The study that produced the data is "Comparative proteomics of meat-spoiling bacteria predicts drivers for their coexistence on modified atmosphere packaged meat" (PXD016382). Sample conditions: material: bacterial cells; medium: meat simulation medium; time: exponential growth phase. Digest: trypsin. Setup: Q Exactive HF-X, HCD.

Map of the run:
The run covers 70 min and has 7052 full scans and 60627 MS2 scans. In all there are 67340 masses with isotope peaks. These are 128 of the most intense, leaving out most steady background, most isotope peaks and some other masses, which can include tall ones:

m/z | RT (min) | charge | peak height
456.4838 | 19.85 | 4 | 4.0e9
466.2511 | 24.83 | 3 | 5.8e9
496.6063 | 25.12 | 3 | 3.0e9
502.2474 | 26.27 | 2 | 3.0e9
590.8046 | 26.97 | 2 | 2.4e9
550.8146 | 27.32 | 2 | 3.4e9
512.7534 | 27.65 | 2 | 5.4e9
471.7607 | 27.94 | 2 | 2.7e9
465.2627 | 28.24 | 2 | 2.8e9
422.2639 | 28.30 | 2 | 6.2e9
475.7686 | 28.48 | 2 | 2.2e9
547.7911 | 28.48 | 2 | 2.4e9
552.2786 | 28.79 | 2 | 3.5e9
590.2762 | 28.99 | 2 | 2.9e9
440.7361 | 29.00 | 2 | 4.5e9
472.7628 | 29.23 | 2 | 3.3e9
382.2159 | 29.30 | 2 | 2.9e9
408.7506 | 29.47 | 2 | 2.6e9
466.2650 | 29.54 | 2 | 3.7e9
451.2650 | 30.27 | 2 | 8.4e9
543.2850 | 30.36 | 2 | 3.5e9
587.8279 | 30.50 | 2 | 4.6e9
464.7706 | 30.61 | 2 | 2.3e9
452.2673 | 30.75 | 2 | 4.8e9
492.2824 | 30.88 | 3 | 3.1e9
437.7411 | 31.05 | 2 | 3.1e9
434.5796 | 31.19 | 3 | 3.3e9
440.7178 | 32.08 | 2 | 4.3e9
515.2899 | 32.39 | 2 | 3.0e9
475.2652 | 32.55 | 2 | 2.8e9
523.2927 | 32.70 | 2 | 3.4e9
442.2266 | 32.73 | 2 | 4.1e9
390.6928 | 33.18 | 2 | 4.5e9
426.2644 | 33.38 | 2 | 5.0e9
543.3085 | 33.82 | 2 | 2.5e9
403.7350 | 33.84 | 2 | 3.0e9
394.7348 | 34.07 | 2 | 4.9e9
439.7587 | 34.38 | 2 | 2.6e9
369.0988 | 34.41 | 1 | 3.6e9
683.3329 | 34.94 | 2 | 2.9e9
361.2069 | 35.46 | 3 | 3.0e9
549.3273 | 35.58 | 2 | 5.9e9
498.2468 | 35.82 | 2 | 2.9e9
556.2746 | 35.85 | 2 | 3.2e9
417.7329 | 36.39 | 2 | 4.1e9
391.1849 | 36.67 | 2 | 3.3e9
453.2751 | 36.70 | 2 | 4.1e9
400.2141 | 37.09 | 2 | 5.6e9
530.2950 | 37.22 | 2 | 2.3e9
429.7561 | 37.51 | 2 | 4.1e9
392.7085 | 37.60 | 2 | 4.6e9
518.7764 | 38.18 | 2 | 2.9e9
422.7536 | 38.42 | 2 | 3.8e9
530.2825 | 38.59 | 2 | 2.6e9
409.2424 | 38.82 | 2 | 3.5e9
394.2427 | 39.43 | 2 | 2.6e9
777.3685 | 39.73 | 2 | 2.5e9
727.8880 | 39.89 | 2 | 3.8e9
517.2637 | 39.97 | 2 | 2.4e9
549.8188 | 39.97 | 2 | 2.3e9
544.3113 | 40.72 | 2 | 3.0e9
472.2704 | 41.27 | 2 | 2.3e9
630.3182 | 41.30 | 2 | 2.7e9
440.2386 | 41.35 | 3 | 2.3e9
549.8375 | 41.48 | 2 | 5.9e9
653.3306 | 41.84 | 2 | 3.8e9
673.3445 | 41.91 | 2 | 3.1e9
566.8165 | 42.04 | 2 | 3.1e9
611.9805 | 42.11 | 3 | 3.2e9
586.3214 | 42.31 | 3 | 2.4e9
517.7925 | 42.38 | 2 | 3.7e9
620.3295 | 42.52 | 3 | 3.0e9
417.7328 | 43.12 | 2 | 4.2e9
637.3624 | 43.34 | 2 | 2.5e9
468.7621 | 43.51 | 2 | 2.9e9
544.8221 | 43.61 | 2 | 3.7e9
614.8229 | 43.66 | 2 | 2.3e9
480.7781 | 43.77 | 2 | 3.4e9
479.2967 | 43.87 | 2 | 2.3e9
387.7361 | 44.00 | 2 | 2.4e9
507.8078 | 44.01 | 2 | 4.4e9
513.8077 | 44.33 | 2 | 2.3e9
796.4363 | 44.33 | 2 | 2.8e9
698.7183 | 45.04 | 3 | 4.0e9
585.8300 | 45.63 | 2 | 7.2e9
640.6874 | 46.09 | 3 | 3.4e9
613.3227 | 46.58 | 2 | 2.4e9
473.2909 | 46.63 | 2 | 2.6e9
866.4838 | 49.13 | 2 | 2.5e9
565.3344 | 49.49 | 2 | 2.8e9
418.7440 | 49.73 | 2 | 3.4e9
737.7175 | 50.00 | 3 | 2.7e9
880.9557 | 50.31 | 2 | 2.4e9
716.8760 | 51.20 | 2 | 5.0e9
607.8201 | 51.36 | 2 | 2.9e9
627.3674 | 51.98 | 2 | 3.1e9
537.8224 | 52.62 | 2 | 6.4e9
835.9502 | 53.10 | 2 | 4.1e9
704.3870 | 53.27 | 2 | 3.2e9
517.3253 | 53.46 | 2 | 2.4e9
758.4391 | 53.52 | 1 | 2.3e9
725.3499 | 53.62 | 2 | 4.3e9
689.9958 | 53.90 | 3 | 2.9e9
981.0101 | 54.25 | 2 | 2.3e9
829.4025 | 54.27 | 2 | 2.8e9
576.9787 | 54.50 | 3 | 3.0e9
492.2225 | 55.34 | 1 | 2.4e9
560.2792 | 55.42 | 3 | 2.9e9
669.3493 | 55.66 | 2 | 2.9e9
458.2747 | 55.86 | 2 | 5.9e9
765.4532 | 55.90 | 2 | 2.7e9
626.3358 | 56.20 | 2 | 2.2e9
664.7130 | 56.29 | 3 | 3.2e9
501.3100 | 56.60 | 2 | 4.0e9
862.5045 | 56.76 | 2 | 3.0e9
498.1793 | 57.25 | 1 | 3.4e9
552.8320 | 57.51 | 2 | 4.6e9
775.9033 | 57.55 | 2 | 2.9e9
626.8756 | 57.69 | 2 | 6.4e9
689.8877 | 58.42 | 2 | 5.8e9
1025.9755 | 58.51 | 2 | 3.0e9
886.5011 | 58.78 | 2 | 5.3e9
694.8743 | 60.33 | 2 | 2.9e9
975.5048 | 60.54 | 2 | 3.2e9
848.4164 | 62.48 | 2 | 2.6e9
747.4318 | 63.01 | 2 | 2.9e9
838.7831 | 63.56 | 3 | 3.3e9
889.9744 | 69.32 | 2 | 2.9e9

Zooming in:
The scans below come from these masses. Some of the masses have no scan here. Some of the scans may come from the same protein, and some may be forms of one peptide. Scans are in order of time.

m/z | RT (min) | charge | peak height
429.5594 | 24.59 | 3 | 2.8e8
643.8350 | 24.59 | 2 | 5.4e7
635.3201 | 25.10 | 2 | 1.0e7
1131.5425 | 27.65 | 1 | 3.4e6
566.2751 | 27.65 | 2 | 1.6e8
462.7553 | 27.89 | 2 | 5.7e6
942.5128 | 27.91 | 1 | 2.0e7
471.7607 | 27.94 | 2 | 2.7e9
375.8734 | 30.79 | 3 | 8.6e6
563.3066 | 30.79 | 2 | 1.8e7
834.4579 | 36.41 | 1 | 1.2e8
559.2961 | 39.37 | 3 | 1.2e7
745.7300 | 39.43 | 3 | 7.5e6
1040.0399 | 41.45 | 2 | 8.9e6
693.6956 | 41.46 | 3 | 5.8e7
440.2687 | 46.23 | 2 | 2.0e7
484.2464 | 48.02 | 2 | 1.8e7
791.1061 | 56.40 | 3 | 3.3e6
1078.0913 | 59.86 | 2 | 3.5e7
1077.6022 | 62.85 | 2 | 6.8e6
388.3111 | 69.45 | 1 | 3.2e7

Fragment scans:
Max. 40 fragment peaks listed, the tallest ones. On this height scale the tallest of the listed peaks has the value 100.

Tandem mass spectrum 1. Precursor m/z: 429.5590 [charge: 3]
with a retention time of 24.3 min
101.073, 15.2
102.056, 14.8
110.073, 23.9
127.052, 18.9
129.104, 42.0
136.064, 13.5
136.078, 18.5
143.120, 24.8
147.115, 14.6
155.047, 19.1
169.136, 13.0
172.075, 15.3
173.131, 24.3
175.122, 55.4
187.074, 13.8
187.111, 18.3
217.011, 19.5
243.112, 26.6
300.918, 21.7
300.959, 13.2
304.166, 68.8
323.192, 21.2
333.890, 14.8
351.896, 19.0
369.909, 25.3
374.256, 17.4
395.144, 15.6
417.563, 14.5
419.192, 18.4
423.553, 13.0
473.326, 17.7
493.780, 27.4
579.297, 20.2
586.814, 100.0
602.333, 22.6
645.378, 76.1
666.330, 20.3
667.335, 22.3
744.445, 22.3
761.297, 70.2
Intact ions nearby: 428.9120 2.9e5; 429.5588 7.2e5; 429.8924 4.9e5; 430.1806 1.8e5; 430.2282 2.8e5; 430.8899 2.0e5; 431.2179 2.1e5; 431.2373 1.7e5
Hits:
1) NGENQVGDVAKR	0.99
Source protein: Chaperone protein DnaK (dnaK, A0AB35FWL2)
Ions assigned:
| m/z | ion |
|---|---|
| 175.122 | y1 +R |
| 374.256 | y3 +AK |
| 473.326 | y4 +V |
| 645.378 | y6 +GD |
| 323.192 | y6^2 |
| 744.445 | y7 +V |
| 493.780 | y9^2 +NQ |
| 586.814 | y11^2 +GE |
| 172.075 | b2 +NG |
| 155.047 | b2-NH3 |
| 423.553 | precursor-H2O^3 |
| 101.073 | Imm-Q |
| 102.056 | Imm-E |

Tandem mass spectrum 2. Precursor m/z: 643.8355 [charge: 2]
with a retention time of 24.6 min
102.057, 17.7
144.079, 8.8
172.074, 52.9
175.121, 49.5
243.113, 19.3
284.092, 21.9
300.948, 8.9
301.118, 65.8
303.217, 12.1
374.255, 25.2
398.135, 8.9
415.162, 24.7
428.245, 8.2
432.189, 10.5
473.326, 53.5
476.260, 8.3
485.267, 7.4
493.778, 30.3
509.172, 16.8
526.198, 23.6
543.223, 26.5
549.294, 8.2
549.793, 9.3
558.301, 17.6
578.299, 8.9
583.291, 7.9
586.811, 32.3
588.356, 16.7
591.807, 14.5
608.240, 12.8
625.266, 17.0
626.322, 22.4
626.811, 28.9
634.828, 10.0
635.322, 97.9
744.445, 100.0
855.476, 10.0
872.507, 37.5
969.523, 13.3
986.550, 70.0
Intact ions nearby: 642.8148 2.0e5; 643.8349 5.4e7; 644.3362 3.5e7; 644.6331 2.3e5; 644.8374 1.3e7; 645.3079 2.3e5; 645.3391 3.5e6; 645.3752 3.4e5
The same neutral mass as scan 1, at another charge and at about the same time. The peaks in common include scan 1's b2, y1, y3, y4, y7, y9^2 and y11^2.
Hits:
1) NGENQVGDVAKR	0.99
Source protein: Chaperone protein DnaK (dnaK, A0AB35FWL2)
Ions assigned:
| m/z | ion |
|---|---|
| 175.121 | y1 +R |
| 303.217 | y2 +K |
| 374.255 | y3 +A |
| 473.326 | y4 +V |
| 588.356 | y5 +D |
| 744.445 | y7 +VG |
| 872.507 | y8 +Q |
| 986.550 | y9 +N |
| 493.778 | y9^2 |
| 558.301 | y10^2 +E |
| 586.811 | y11^2 +G |
| 172.074 | b2 +NG |
| 301.118 | b3 +E |
| 415.162 | b4 +N |
| 543.223 | b5 +Q |
| 855.476 | y8-NH3 |
| 428.245 | y8-NH3^2 |
| 969.523 | y9-NH3 |
| 485.267 | y9-NH3^2 |
| 549.294 | y10-H2O^2 |
| 549.793 | y10-NH3^2 |
| 578.299 | y11-NH3^2 |
| 284.092 | b3-NH3 |
| 398.135 | b4-NH3 |
| 526.198 | b5-NH3 |
| 625.266 | b6-NH3 |
| 144.079 | a2 |
| 634.828 | precursor-H2O^2 |
| 635.322 | precursor-NH3^2 |
| 243.113 | int NQ |
| 102.057 | Imm-E |

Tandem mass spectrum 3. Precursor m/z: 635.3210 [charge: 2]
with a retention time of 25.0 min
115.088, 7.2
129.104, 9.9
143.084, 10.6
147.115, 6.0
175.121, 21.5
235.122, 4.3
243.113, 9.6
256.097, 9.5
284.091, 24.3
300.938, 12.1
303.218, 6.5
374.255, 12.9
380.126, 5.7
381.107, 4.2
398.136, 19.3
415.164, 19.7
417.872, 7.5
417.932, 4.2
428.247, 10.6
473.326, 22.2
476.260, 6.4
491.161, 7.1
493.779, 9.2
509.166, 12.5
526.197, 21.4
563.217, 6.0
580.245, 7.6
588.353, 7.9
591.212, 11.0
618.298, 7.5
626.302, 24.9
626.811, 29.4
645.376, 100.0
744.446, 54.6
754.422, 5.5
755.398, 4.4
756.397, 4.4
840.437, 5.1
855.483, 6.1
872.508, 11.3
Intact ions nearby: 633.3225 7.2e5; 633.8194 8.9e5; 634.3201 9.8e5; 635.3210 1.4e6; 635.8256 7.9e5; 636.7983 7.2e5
Compared with scan 1, this peptide measures about 17.03 Da lighter. The peaks in common include scan 1's y1, y3, y4, y6, y7 and y9^2.
Hits:
1) N(-nh3)GENQVGDVAKR	0.70
Source protein: Chaperone protein DnaK (dnaK, A0AB35FWL2), if the peptide is right
Ions assigned:
| m/z | ion |
|---|---|
| 175.121 | y1 +R |
| 303.218 | y2 +K |
| 374.255 | y3 +A |
| 473.326 | y4 +V |
| 588.353 | y5 +D |
| 645.376 | y6 +G |
| 744.446 | y7 +V |
| 872.508 | y8 +Q |
| 493.779 | y9^2 +N |
| 284.091 | b3 +N(-nh3)GE |
| 398.136 | b4 +N |
| 526.197 | b5 +Q |
| 855.483 | y8-NH3 |
| 428.247 | y8-NH3^2 |
| 380.126 | b4-H2O |
| 381.107 | b4-NH3 |
| 509.166 | b5-NH3 |
| 256.097 | a3 |
| 626.811 | precursor-NH3^2 |
| 243.113 | int NQ |

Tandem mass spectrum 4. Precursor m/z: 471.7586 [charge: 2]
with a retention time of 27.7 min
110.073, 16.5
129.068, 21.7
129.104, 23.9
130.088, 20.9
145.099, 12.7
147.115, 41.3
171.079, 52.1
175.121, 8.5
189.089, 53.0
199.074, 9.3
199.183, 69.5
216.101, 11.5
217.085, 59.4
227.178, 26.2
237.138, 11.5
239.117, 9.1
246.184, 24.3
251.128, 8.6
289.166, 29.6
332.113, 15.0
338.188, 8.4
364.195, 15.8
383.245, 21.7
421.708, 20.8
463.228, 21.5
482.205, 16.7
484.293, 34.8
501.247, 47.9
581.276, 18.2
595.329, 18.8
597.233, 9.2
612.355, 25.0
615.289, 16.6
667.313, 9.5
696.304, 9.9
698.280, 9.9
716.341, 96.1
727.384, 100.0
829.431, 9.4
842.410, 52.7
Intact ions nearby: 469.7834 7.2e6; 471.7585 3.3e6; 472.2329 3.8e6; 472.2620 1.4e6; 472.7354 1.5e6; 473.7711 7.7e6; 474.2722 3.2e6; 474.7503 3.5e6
Hits:
1) IITNPDGGR	0.99
Source protein: Chaperone protein DnaK (dnaK, A0AB35FWL2)
Ions assigned:
| m/z | ion |
|---|---|
| 175.121 | y1 +R |
| 289.166 | y3 +GG |
| 501.247 | y5 +PD |
| 251.128 | y5^2 |
| 615.289 | y6 +N |
| 716.341 | y7 +T |
| 829.431 | y8 +I |
| 227.178 | b2 +II |
| 199.183 | a2 |

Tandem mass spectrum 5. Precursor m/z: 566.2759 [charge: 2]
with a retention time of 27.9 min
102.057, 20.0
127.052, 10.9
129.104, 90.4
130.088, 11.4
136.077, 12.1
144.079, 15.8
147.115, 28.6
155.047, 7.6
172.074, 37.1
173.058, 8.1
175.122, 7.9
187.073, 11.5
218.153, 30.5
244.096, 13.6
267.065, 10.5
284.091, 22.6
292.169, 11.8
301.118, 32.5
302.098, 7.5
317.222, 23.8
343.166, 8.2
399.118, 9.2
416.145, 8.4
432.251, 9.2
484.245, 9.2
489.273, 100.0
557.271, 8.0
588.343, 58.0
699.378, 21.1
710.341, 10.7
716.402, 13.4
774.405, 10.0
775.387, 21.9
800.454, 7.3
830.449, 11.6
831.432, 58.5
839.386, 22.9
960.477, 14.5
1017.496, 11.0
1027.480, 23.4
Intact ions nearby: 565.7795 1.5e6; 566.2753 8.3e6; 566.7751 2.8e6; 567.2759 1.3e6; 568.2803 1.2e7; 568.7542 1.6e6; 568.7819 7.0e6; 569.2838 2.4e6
Against scan 2, this peptide measures about 155.12 Da lighter. Recurring here: that scan's b2 and b3. Moved by the same mass: scan 2's y9 to 831.432 (y8 here).
Hits:
1) NGEN(deam)QVGDVAK	0.98
Source protein: Chaperone protein DnaK (dnaK, A0AB35FWL2)
Ions assigned:
| m/z | ion |
|---|---|
| 147.115 | y1 +K |
| 218.153 | y2 +A |
| 317.222 | y3 +V |
| 432.251 | y4 +D |
| 489.273 | y5 +G |
| 588.343 | y6 +V |
| 716.402 | y7 +Q |
| 831.432 | y8 +N(deam) |
| 960.477 | y9 +E |
| 1017.496 | y10 +G |
| 172.074 | b2 +NG |
| 301.118 | b3 +E |
| 416.145 | b4 +N(deam) |
| 129.104 | y1-H2O |
| 130.088 | y1-NH3 |
| 699.378 | y7-NH3 |
| 155.047 | b2-NH3 |
| 284.091 | b3-NH3 |
| 399.118 | b4-NH3 |
| 144.079 | a2 |
| 557.271 | precursor-H2O^2 |
| 173.058 | int GD |
| 187.073 | int GE |
| 244.096 | int N(deam)Q |
| 343.166 | int N(deam)QV |
| 102.057 | Imm-E |

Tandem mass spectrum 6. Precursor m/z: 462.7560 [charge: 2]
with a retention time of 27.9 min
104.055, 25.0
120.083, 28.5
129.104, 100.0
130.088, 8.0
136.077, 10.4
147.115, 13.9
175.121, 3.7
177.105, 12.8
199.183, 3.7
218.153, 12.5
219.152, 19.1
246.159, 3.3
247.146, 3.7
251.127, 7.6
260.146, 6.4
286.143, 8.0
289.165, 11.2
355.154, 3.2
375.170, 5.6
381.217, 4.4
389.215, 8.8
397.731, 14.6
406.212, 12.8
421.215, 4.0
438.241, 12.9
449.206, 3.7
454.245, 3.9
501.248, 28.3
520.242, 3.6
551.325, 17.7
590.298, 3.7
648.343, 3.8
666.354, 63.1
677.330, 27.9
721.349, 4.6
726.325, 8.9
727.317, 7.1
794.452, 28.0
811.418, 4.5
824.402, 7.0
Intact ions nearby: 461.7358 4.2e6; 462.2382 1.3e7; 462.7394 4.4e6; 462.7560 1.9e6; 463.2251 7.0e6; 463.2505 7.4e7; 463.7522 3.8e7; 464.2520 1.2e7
Hits:
1) IIT(-h2o)NPDGGR	0.35
Source protein: Chaperone protein DnaK (dnaK, A0AB35FWL2), if the peptide is right
Ions assigned:
| m/z | ion |
|---|---|
| 175.121 | y1 +R |
| 289.165 | y3 +GG |
| 501.248 | y5 +PD |
| 251.127 | y5^2 |
| 811.418 | y8 +IT(-h2o)N |
| 406.212 | y8^2 |
| 199.183 | a2 |
| 454.245 | precursor-NH3^2 |

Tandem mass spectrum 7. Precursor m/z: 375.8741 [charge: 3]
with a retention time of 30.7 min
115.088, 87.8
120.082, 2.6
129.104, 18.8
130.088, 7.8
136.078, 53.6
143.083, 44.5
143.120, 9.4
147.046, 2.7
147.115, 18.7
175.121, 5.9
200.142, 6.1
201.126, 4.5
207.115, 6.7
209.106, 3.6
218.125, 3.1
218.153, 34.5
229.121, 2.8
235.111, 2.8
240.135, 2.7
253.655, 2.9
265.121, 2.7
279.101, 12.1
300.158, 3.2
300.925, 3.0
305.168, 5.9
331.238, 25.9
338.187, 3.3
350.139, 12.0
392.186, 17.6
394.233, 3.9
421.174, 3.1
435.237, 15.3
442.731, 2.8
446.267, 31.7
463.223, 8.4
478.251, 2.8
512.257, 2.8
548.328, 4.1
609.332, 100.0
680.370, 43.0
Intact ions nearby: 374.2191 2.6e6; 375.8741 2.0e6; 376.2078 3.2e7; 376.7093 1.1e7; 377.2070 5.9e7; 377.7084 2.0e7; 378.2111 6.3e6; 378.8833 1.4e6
Hits:
1) GLAHEALESAK	0.90
Source protein: PTS lactose/cellobiose transporter subunit IIA (KII88_00240, A0AB35FWP5)
Ions assigned:
| m/z | ion |
|---|---|
| 147.115 | y1 +K |
| 218.153 | y2 +A |
| 442.731 | y8^2 |
| 478.251 | y9^2 +A |
| 130.088 | y1-NH3 |
| 201.126 | y2-NH3 |
| 209.106 | y4-NH3^2 |
| 143.120 | a2 |

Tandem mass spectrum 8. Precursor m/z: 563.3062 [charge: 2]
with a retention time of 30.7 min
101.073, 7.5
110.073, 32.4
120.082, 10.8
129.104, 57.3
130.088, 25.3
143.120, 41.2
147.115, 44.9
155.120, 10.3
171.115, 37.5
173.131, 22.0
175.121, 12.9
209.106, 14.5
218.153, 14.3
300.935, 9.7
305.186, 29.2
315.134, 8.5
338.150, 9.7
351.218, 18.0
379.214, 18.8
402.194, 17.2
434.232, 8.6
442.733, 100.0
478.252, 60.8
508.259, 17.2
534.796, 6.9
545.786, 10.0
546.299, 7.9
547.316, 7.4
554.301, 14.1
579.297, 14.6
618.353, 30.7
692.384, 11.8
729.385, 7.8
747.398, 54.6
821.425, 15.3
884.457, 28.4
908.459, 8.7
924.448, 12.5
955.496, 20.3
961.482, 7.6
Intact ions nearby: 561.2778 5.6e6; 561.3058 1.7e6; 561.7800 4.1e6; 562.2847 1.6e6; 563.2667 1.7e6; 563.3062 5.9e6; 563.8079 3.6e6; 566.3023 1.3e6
The same neutral mass as scan 7, in a different charge state and at about the same time. The peaks in common include scan 7's y1, y2, y8^2 and y9^2.
Hits:
1) GLAHEALESAK	0.99
Source protein: PTS lactose/cellobiose transporter subunit IIA (KII88_00240, A0AB35FWP5)
Ions assigned:
| m/z | ion |
|---|---|
| 147.115 | y1 +K |
| 218.153 | y2 +A |
| 305.186 | y3 +S |
| 434.232 | y4 +E |
| 547.316 | y5 +L |
| 618.353 | y6 +A |
| 747.398 | y7 +E |
| 884.457 | y8 +H |
| 442.733 | y8^2 |
| 955.496 | y9 +A |
| 478.252 | y9^2 |
| 534.796 | y10^2 +L |
| 171.115 | b2 +GL |
| 379.214 | b4 +AH |
| 508.259 | b5 +E |
| 579.297 | b6 +A |
| 692.384 | b7 +L |
| 821.425 | b8 +E |
| 908.459 | b9 +S |
| 129.104 | y1-H2O |
| 130.088 | y1-NH3 |
| 729.385 | y7-H2O |
| 961.482 | b10-H2O |
| 143.120 | a2 |
| 351.218 | a4 |
| 554.301 | precursor-H2O^2 |
| 209.106 | int AH |
| 338.150 | int AHE |
| 110.073 | Imm-H |

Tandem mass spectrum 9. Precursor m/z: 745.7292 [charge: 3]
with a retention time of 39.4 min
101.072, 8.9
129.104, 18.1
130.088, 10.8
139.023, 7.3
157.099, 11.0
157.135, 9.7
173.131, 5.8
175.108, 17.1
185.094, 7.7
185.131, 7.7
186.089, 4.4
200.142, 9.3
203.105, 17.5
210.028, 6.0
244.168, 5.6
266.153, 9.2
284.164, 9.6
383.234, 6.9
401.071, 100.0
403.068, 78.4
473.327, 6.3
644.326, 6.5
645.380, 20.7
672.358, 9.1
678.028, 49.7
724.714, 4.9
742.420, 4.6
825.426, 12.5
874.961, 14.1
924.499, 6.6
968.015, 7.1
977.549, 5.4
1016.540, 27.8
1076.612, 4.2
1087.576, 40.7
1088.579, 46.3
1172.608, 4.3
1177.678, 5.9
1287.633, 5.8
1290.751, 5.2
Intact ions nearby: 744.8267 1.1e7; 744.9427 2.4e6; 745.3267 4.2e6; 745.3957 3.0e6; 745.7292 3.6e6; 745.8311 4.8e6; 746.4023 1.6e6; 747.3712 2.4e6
Hits:
1) TTPSVVSFKN(deam)GENQVGDVAKR at M+1	0.70
Source protein: Chaperone protein DnaK (dnaK, A0AB35FWL2), if the peptide is right
Ions assigned:
| m/z | ion |
|---|---|
| 473.327 | y4 |
| 645.380 | y6 +GD |
| 1172.608 | y11 |
| 1287.633 | y12 +N(deam) |
| 644.326 | y12^2 |
| 825.426 | y15^2 +SFK |
| 874.961 | y16^2 +V |
| 924.499 | y17^2 +V |
| 968.015 | y18^2 +S |
| 1016.540 | y19^2 +P |
| 678.028 | y19^3 |
| 203.105 | b2 +TT |
| 672.358 | b7 |
| 185.094 | b2-H2O |
| 175.108 | a2 |
| 266.153 | int PSV-H2O |
| 284.164 | int PSV |
| 383.234 | int PSVV |
| 101.072 | Imm-Q |

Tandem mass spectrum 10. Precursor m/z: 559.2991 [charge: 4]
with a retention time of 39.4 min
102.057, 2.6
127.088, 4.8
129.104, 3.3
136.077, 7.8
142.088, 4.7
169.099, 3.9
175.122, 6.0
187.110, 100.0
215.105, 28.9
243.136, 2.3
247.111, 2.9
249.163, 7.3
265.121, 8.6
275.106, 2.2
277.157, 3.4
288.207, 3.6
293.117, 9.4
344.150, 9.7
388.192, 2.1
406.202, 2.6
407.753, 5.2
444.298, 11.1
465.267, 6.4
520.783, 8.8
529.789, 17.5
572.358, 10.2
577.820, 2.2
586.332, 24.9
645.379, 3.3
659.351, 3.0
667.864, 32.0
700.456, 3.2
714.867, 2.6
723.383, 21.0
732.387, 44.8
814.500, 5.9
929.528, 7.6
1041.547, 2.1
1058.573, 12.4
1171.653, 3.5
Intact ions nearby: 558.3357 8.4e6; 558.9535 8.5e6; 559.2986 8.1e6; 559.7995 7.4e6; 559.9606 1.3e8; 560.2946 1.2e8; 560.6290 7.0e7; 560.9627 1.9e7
Hits: none found

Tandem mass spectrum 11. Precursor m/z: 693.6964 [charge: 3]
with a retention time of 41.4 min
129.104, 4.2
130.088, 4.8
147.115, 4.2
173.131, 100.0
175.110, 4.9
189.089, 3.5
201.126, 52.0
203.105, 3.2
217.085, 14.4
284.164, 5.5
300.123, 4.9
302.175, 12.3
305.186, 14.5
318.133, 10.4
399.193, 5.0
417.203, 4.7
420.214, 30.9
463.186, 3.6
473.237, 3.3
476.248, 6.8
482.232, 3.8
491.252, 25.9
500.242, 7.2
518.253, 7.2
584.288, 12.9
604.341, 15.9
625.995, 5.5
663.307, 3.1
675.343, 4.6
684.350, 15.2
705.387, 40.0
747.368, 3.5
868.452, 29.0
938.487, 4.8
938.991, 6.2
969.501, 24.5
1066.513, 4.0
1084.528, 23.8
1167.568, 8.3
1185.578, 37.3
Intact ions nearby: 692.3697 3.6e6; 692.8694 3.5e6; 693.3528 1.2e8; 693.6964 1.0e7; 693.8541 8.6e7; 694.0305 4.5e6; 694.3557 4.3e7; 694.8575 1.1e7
Hits: no peptide assigned

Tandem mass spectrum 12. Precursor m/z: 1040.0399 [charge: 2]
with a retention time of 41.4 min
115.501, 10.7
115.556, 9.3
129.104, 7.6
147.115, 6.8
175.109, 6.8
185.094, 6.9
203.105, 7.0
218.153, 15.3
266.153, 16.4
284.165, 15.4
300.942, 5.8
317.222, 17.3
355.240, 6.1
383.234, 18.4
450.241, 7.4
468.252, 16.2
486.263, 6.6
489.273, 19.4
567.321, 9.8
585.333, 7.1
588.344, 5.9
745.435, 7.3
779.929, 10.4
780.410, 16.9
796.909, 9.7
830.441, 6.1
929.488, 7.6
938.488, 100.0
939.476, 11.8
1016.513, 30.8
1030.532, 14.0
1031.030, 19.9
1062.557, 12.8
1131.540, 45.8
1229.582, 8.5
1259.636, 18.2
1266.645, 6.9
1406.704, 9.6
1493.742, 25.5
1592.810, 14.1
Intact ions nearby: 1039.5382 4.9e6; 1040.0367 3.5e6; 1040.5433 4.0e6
Hits:
1) TTPSVVSFKN(deam)GENQVGDVAK at M+1	0.90
Source protein: Chaperone protein DnaK (dnaK, A0AB35FWL2)
Ions assigned:
| m/z | ion |
|---|---|
| 147.115 | y1 +K |
| 218.153 | y2 +A |
| 317.222 | y3 +V |
| 489.273 | y5 +GD |
| 588.344 | y6 +V |
| 830.441 | y8 +NQ |
| 1016.513 | y10 +GE |
| 1131.540 | y11 +N(deam) |
| 1259.636 | y12 +K |
| 1406.704 | y13 +F |
| 1493.742 | y14 +S |
| 1592.810 | y15 +V |
| 796.909 | y15^2 |
| 938.488 | y18^2 +PSV |
| 203.105 | b2 +TT |
| 486.263 | b5 +PSV |
| 585.333 | b6 +V |
| 1062.557 | b10 |
| 129.104 | y1-H2O |
| 929.488 | y18-H2O^2 |
| 185.094 | b2-H2O |
| 468.252 | b5-H2O |
| 567.321 | b6-H2O |
| 175.109 | a2 |
| 1030.532 | precursor-H2O^2 |
| 1031.030 | precursor-NH3^2 |
| 266.153 | int PSV-H2O |
| 284.165 | int PSV |
| 383.234 | int PSVV |

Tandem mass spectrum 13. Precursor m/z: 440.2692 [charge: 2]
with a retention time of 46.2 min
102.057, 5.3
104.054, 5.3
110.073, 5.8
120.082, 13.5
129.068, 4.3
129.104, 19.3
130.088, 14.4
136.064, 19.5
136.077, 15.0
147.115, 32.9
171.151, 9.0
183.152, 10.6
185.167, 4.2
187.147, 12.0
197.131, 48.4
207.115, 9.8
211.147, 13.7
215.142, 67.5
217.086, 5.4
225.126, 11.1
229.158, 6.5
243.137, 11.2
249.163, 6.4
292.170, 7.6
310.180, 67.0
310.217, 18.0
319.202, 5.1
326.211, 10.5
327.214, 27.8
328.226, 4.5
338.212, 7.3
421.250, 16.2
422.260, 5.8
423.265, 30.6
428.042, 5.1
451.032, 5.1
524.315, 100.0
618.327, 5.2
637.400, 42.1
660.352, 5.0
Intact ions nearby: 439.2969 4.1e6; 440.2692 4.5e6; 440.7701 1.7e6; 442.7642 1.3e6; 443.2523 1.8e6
Hits:
1) ELITLYK	0.90
Source protein: PTS lactose/cellobiose transporter subunit IIA (KII88_00240, A0AB35FWP5)
Ions assigned:
| m/z | ion |
|---|---|
| 147.115 | y1 +K |
| 310.180 | y2 +Y |
| 423.265 | y3 +L |
| 524.315 | y4 +T |
| 637.400 | y5 +I |
| 319.202 | y5^2 |
| 243.137 | b2 +EL |
| 129.104 | y1-H2O |
| 130.088 | y1-NH3 |
| 292.170 | y2-H2O |
| 225.126 | b2-H2O |
| 338.212 | b3-H2O |
| 102.057 | a1 |
| 215.142 | a2 |
| 328.226 | a3 |
| 136.077 | Imm-Y |

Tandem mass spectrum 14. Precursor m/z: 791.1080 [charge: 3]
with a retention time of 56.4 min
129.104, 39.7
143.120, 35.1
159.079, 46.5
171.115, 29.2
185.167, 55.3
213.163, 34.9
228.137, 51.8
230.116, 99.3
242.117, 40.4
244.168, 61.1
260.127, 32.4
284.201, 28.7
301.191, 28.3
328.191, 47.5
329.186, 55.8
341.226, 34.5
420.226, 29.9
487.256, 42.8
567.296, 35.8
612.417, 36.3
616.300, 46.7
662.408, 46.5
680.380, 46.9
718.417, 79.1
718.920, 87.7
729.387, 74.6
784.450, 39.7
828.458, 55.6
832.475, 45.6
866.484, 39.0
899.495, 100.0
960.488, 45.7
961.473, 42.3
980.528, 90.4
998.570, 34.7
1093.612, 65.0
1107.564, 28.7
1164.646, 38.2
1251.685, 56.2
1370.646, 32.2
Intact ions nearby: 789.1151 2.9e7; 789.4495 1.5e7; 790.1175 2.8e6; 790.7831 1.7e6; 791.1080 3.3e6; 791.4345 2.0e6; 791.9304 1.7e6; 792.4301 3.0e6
Hits:
1) SKIIGIDLGTTN(deam)SAVAVLEGGEPK at M+1	0.85
2) SKIIGIDLGTTNSAVAVLEGGEPK at M+2	0.05
Either deamidation, or the instrument picked a heavier isotope.
Source protein: Chaperone protein DnaK (dnaK, A0AB35FWL2)
Ions assigned (best match):
| m/z | ion |
|---|---|
| 244.168 | y2 +PK |
| 487.256 | y5 +GGE |
| 616.300 | y6 +E |
| 729.387 | y7 +L |
| 828.458 | y8 +V |
| 899.495 | y9 +A |
| 998.570 | y10 +V |
| 612.417 | b6 |
| 129.104 | y1-H2O |
| 242.117 | int GTT-H2O |
| 260.127 | int GTT |
| 284.201 | int IIG |
| 329.186 | int SAVA |

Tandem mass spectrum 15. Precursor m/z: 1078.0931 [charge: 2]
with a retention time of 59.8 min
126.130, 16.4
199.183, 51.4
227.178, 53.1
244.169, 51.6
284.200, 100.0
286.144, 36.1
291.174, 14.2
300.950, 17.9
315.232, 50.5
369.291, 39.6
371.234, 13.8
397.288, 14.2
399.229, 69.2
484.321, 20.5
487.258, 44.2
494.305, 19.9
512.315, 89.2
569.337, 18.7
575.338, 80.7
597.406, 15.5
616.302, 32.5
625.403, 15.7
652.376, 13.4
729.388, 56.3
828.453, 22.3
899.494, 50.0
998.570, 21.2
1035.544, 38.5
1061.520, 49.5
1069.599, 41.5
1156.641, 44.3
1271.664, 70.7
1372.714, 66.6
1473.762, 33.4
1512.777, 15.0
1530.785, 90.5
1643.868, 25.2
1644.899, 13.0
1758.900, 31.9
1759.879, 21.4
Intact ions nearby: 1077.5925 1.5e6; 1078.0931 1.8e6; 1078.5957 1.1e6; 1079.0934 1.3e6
Hits:
1) IIGIDLGTTN(deam)SAVAVLEGGEPK	0.99
Source protein: Chaperone protein DnaK (dnaK, A0AB35FWL2)
Ions assigned:
| m/z | ion |
|---|---|
| 244.169 | y2 +PK |
| 487.258 | y5 +GGE |
| 616.302 | y6 +E |
| 729.388 | y7 +L |
| 828.453 | y8 +V |
| 899.494 | y9 +A |
| 998.570 | y10 +V |
| 1069.599 | y11 +A |
| 1156.641 | y12 +S |
| 1271.664 | y13 +N(deam) |
| 1372.714 | y14 +T |
| 1473.762 | y15 +T |
| 1530.785 | y16 +G |
| 1643.868 | y17 +L |
| 1758.900 | y18 +D |
| 227.178 | b2 +II |
| 284.200 | b3 +G |
| 397.288 | b4 +I |
| 512.315 | b5 +D |
| 625.403 | b6 +L |
| 1512.777 | y16-H2O |
| 494.305 | b5-H2O |
| 199.183 | a2 |
| 369.291 | a4 |
| 484.321 | a5 |
| 597.406 | a6 |
| 286.144 | int GID |
| 399.229 | int IGID |

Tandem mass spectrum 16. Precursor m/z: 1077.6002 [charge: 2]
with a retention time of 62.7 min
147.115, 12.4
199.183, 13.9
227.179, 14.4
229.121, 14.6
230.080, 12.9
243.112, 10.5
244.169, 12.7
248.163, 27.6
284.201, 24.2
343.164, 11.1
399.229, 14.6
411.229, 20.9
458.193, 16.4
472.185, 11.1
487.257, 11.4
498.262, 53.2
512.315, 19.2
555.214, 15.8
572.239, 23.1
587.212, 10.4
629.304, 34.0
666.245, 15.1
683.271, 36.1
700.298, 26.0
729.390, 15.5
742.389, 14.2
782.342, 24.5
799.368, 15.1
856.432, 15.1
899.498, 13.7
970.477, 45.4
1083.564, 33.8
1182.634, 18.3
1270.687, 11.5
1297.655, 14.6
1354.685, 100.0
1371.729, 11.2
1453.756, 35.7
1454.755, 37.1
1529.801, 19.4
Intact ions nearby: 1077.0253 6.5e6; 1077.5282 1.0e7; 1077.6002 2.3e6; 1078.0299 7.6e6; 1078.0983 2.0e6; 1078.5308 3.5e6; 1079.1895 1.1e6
Compared with scan 15, the neutral mass is about 0.99 Da lighter. Shared peaks include that scan's b2, b3, b5, y2, y5, y7 and y9. Shifted by that mass: that scan's y13 to 1270.687, y14 to 1371.729, y16 to 1529.801.
Hits:
1) IIGIDLGTTNSAVAVLEGGEPK	0.99
Source protein: Chaperone protein DnaK (dnaK, A0AB35FWL2)
Ions assigned:
| m/z | ion |
|---|---|
| 147.115 | y1 +K |
| 244.169 | y2 +P |
| 487.257 | y5 +GGE |
| 729.390 | y7 +LE |
| 899.498 | y9 +AV |
| 1270.687 | y13 |
| 1371.729 | y14 +T |
| 1529.801 | y16 +GT |
| 227.179 | b2 +II |
| 284.201 | b3 +G |
| 512.315 | b5 +ID |
| 1454.755 | y15-H2O |
| 199.183 | a2 |
| 399.229 | int IGID |
Further peaks fit a co-eluting peptide: LDNDNQVGDVINNLMSYTK/2 at m/z 1077.03, with b2 229.121, y2 248.163, b3 343.164, y3 411.229, b4 458.193, y4 498.262, b5 572.239, y5 629.304, b6 700.298, y6 742.389, b7 799.368, y7 856.432, y8 970.477, y9 1083.564, y10 1182.634, y11 1297.655, y12 1354.685, y13 1453.756

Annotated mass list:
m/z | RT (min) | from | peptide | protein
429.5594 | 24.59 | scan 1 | NGENQVGDVAKR | dnaK
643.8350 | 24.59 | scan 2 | NGENQVGDVAKR | dnaK
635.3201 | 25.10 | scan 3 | N(-nh3)GENQVGDVAKR (uncertain) | dnaK, if the peptide is right
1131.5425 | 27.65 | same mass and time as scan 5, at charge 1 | NGEN(deam)QVGDVAK | dnaK
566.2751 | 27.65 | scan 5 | NGEN(deam)QVGDVAK | dnaK
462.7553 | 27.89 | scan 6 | IIT(-h2o)NPDGGR (only a guess) | dnaK, if the peptide is right
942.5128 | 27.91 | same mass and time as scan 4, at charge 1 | IITNPDGGR | dnaK
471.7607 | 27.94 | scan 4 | IITNPDGGR | dnaK
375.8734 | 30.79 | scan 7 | GLAHEALESAK | PTS lactose/cellobiose transporter subunit IIA (A0AB35FWP5)
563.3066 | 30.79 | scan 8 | GLAHEALESAK | PTS lactose/cellobiose transporter subunit IIA (A0AB35FWP5)
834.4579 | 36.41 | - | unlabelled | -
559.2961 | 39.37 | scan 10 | unlabelled | -
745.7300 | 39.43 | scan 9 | TTPSVVSFKN(deam)GENQVGDVAKR at M+1 (uncertain) | dnaK, if the peptide is right
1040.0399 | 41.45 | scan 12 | TTPSVVSFKN(deam)GENQVGDVAK at M+1 | dnaK
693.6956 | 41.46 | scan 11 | unlabelled | -
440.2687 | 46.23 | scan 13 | ELITLYK | PTS lactose/cellobiose transporter subunit IIA (A0AB35FWP5)
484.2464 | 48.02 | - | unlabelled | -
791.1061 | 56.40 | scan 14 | SKIIGIDLGTTN(deam)SAVAVLEGGEPK at M+1 | dnaK
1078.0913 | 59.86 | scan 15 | IIGIDLGTTN(deam)SAVAVLEGGEPK | dnaK
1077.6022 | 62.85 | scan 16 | IIGIDLGTTNSAVAVLEGGEPK | dnaK
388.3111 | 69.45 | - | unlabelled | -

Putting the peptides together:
- Scans 1, 2, 4, 5, 12, 14, 15 and 16: 6 peptides of Chaperone protein DnaK (dnaK, A0AB35FWL2). These scans cover residues 2-55 of its 614 residues. Scans 3, 6 and 9 may belong here too.
- Scans 7, 8 and 13: 2 peptides of PTS lactose/cellobiose transporter subunit IIA (KII88_00240, A0AB35FWP5). These scans cover residues 21-31 and 94-100 of its 104 residues.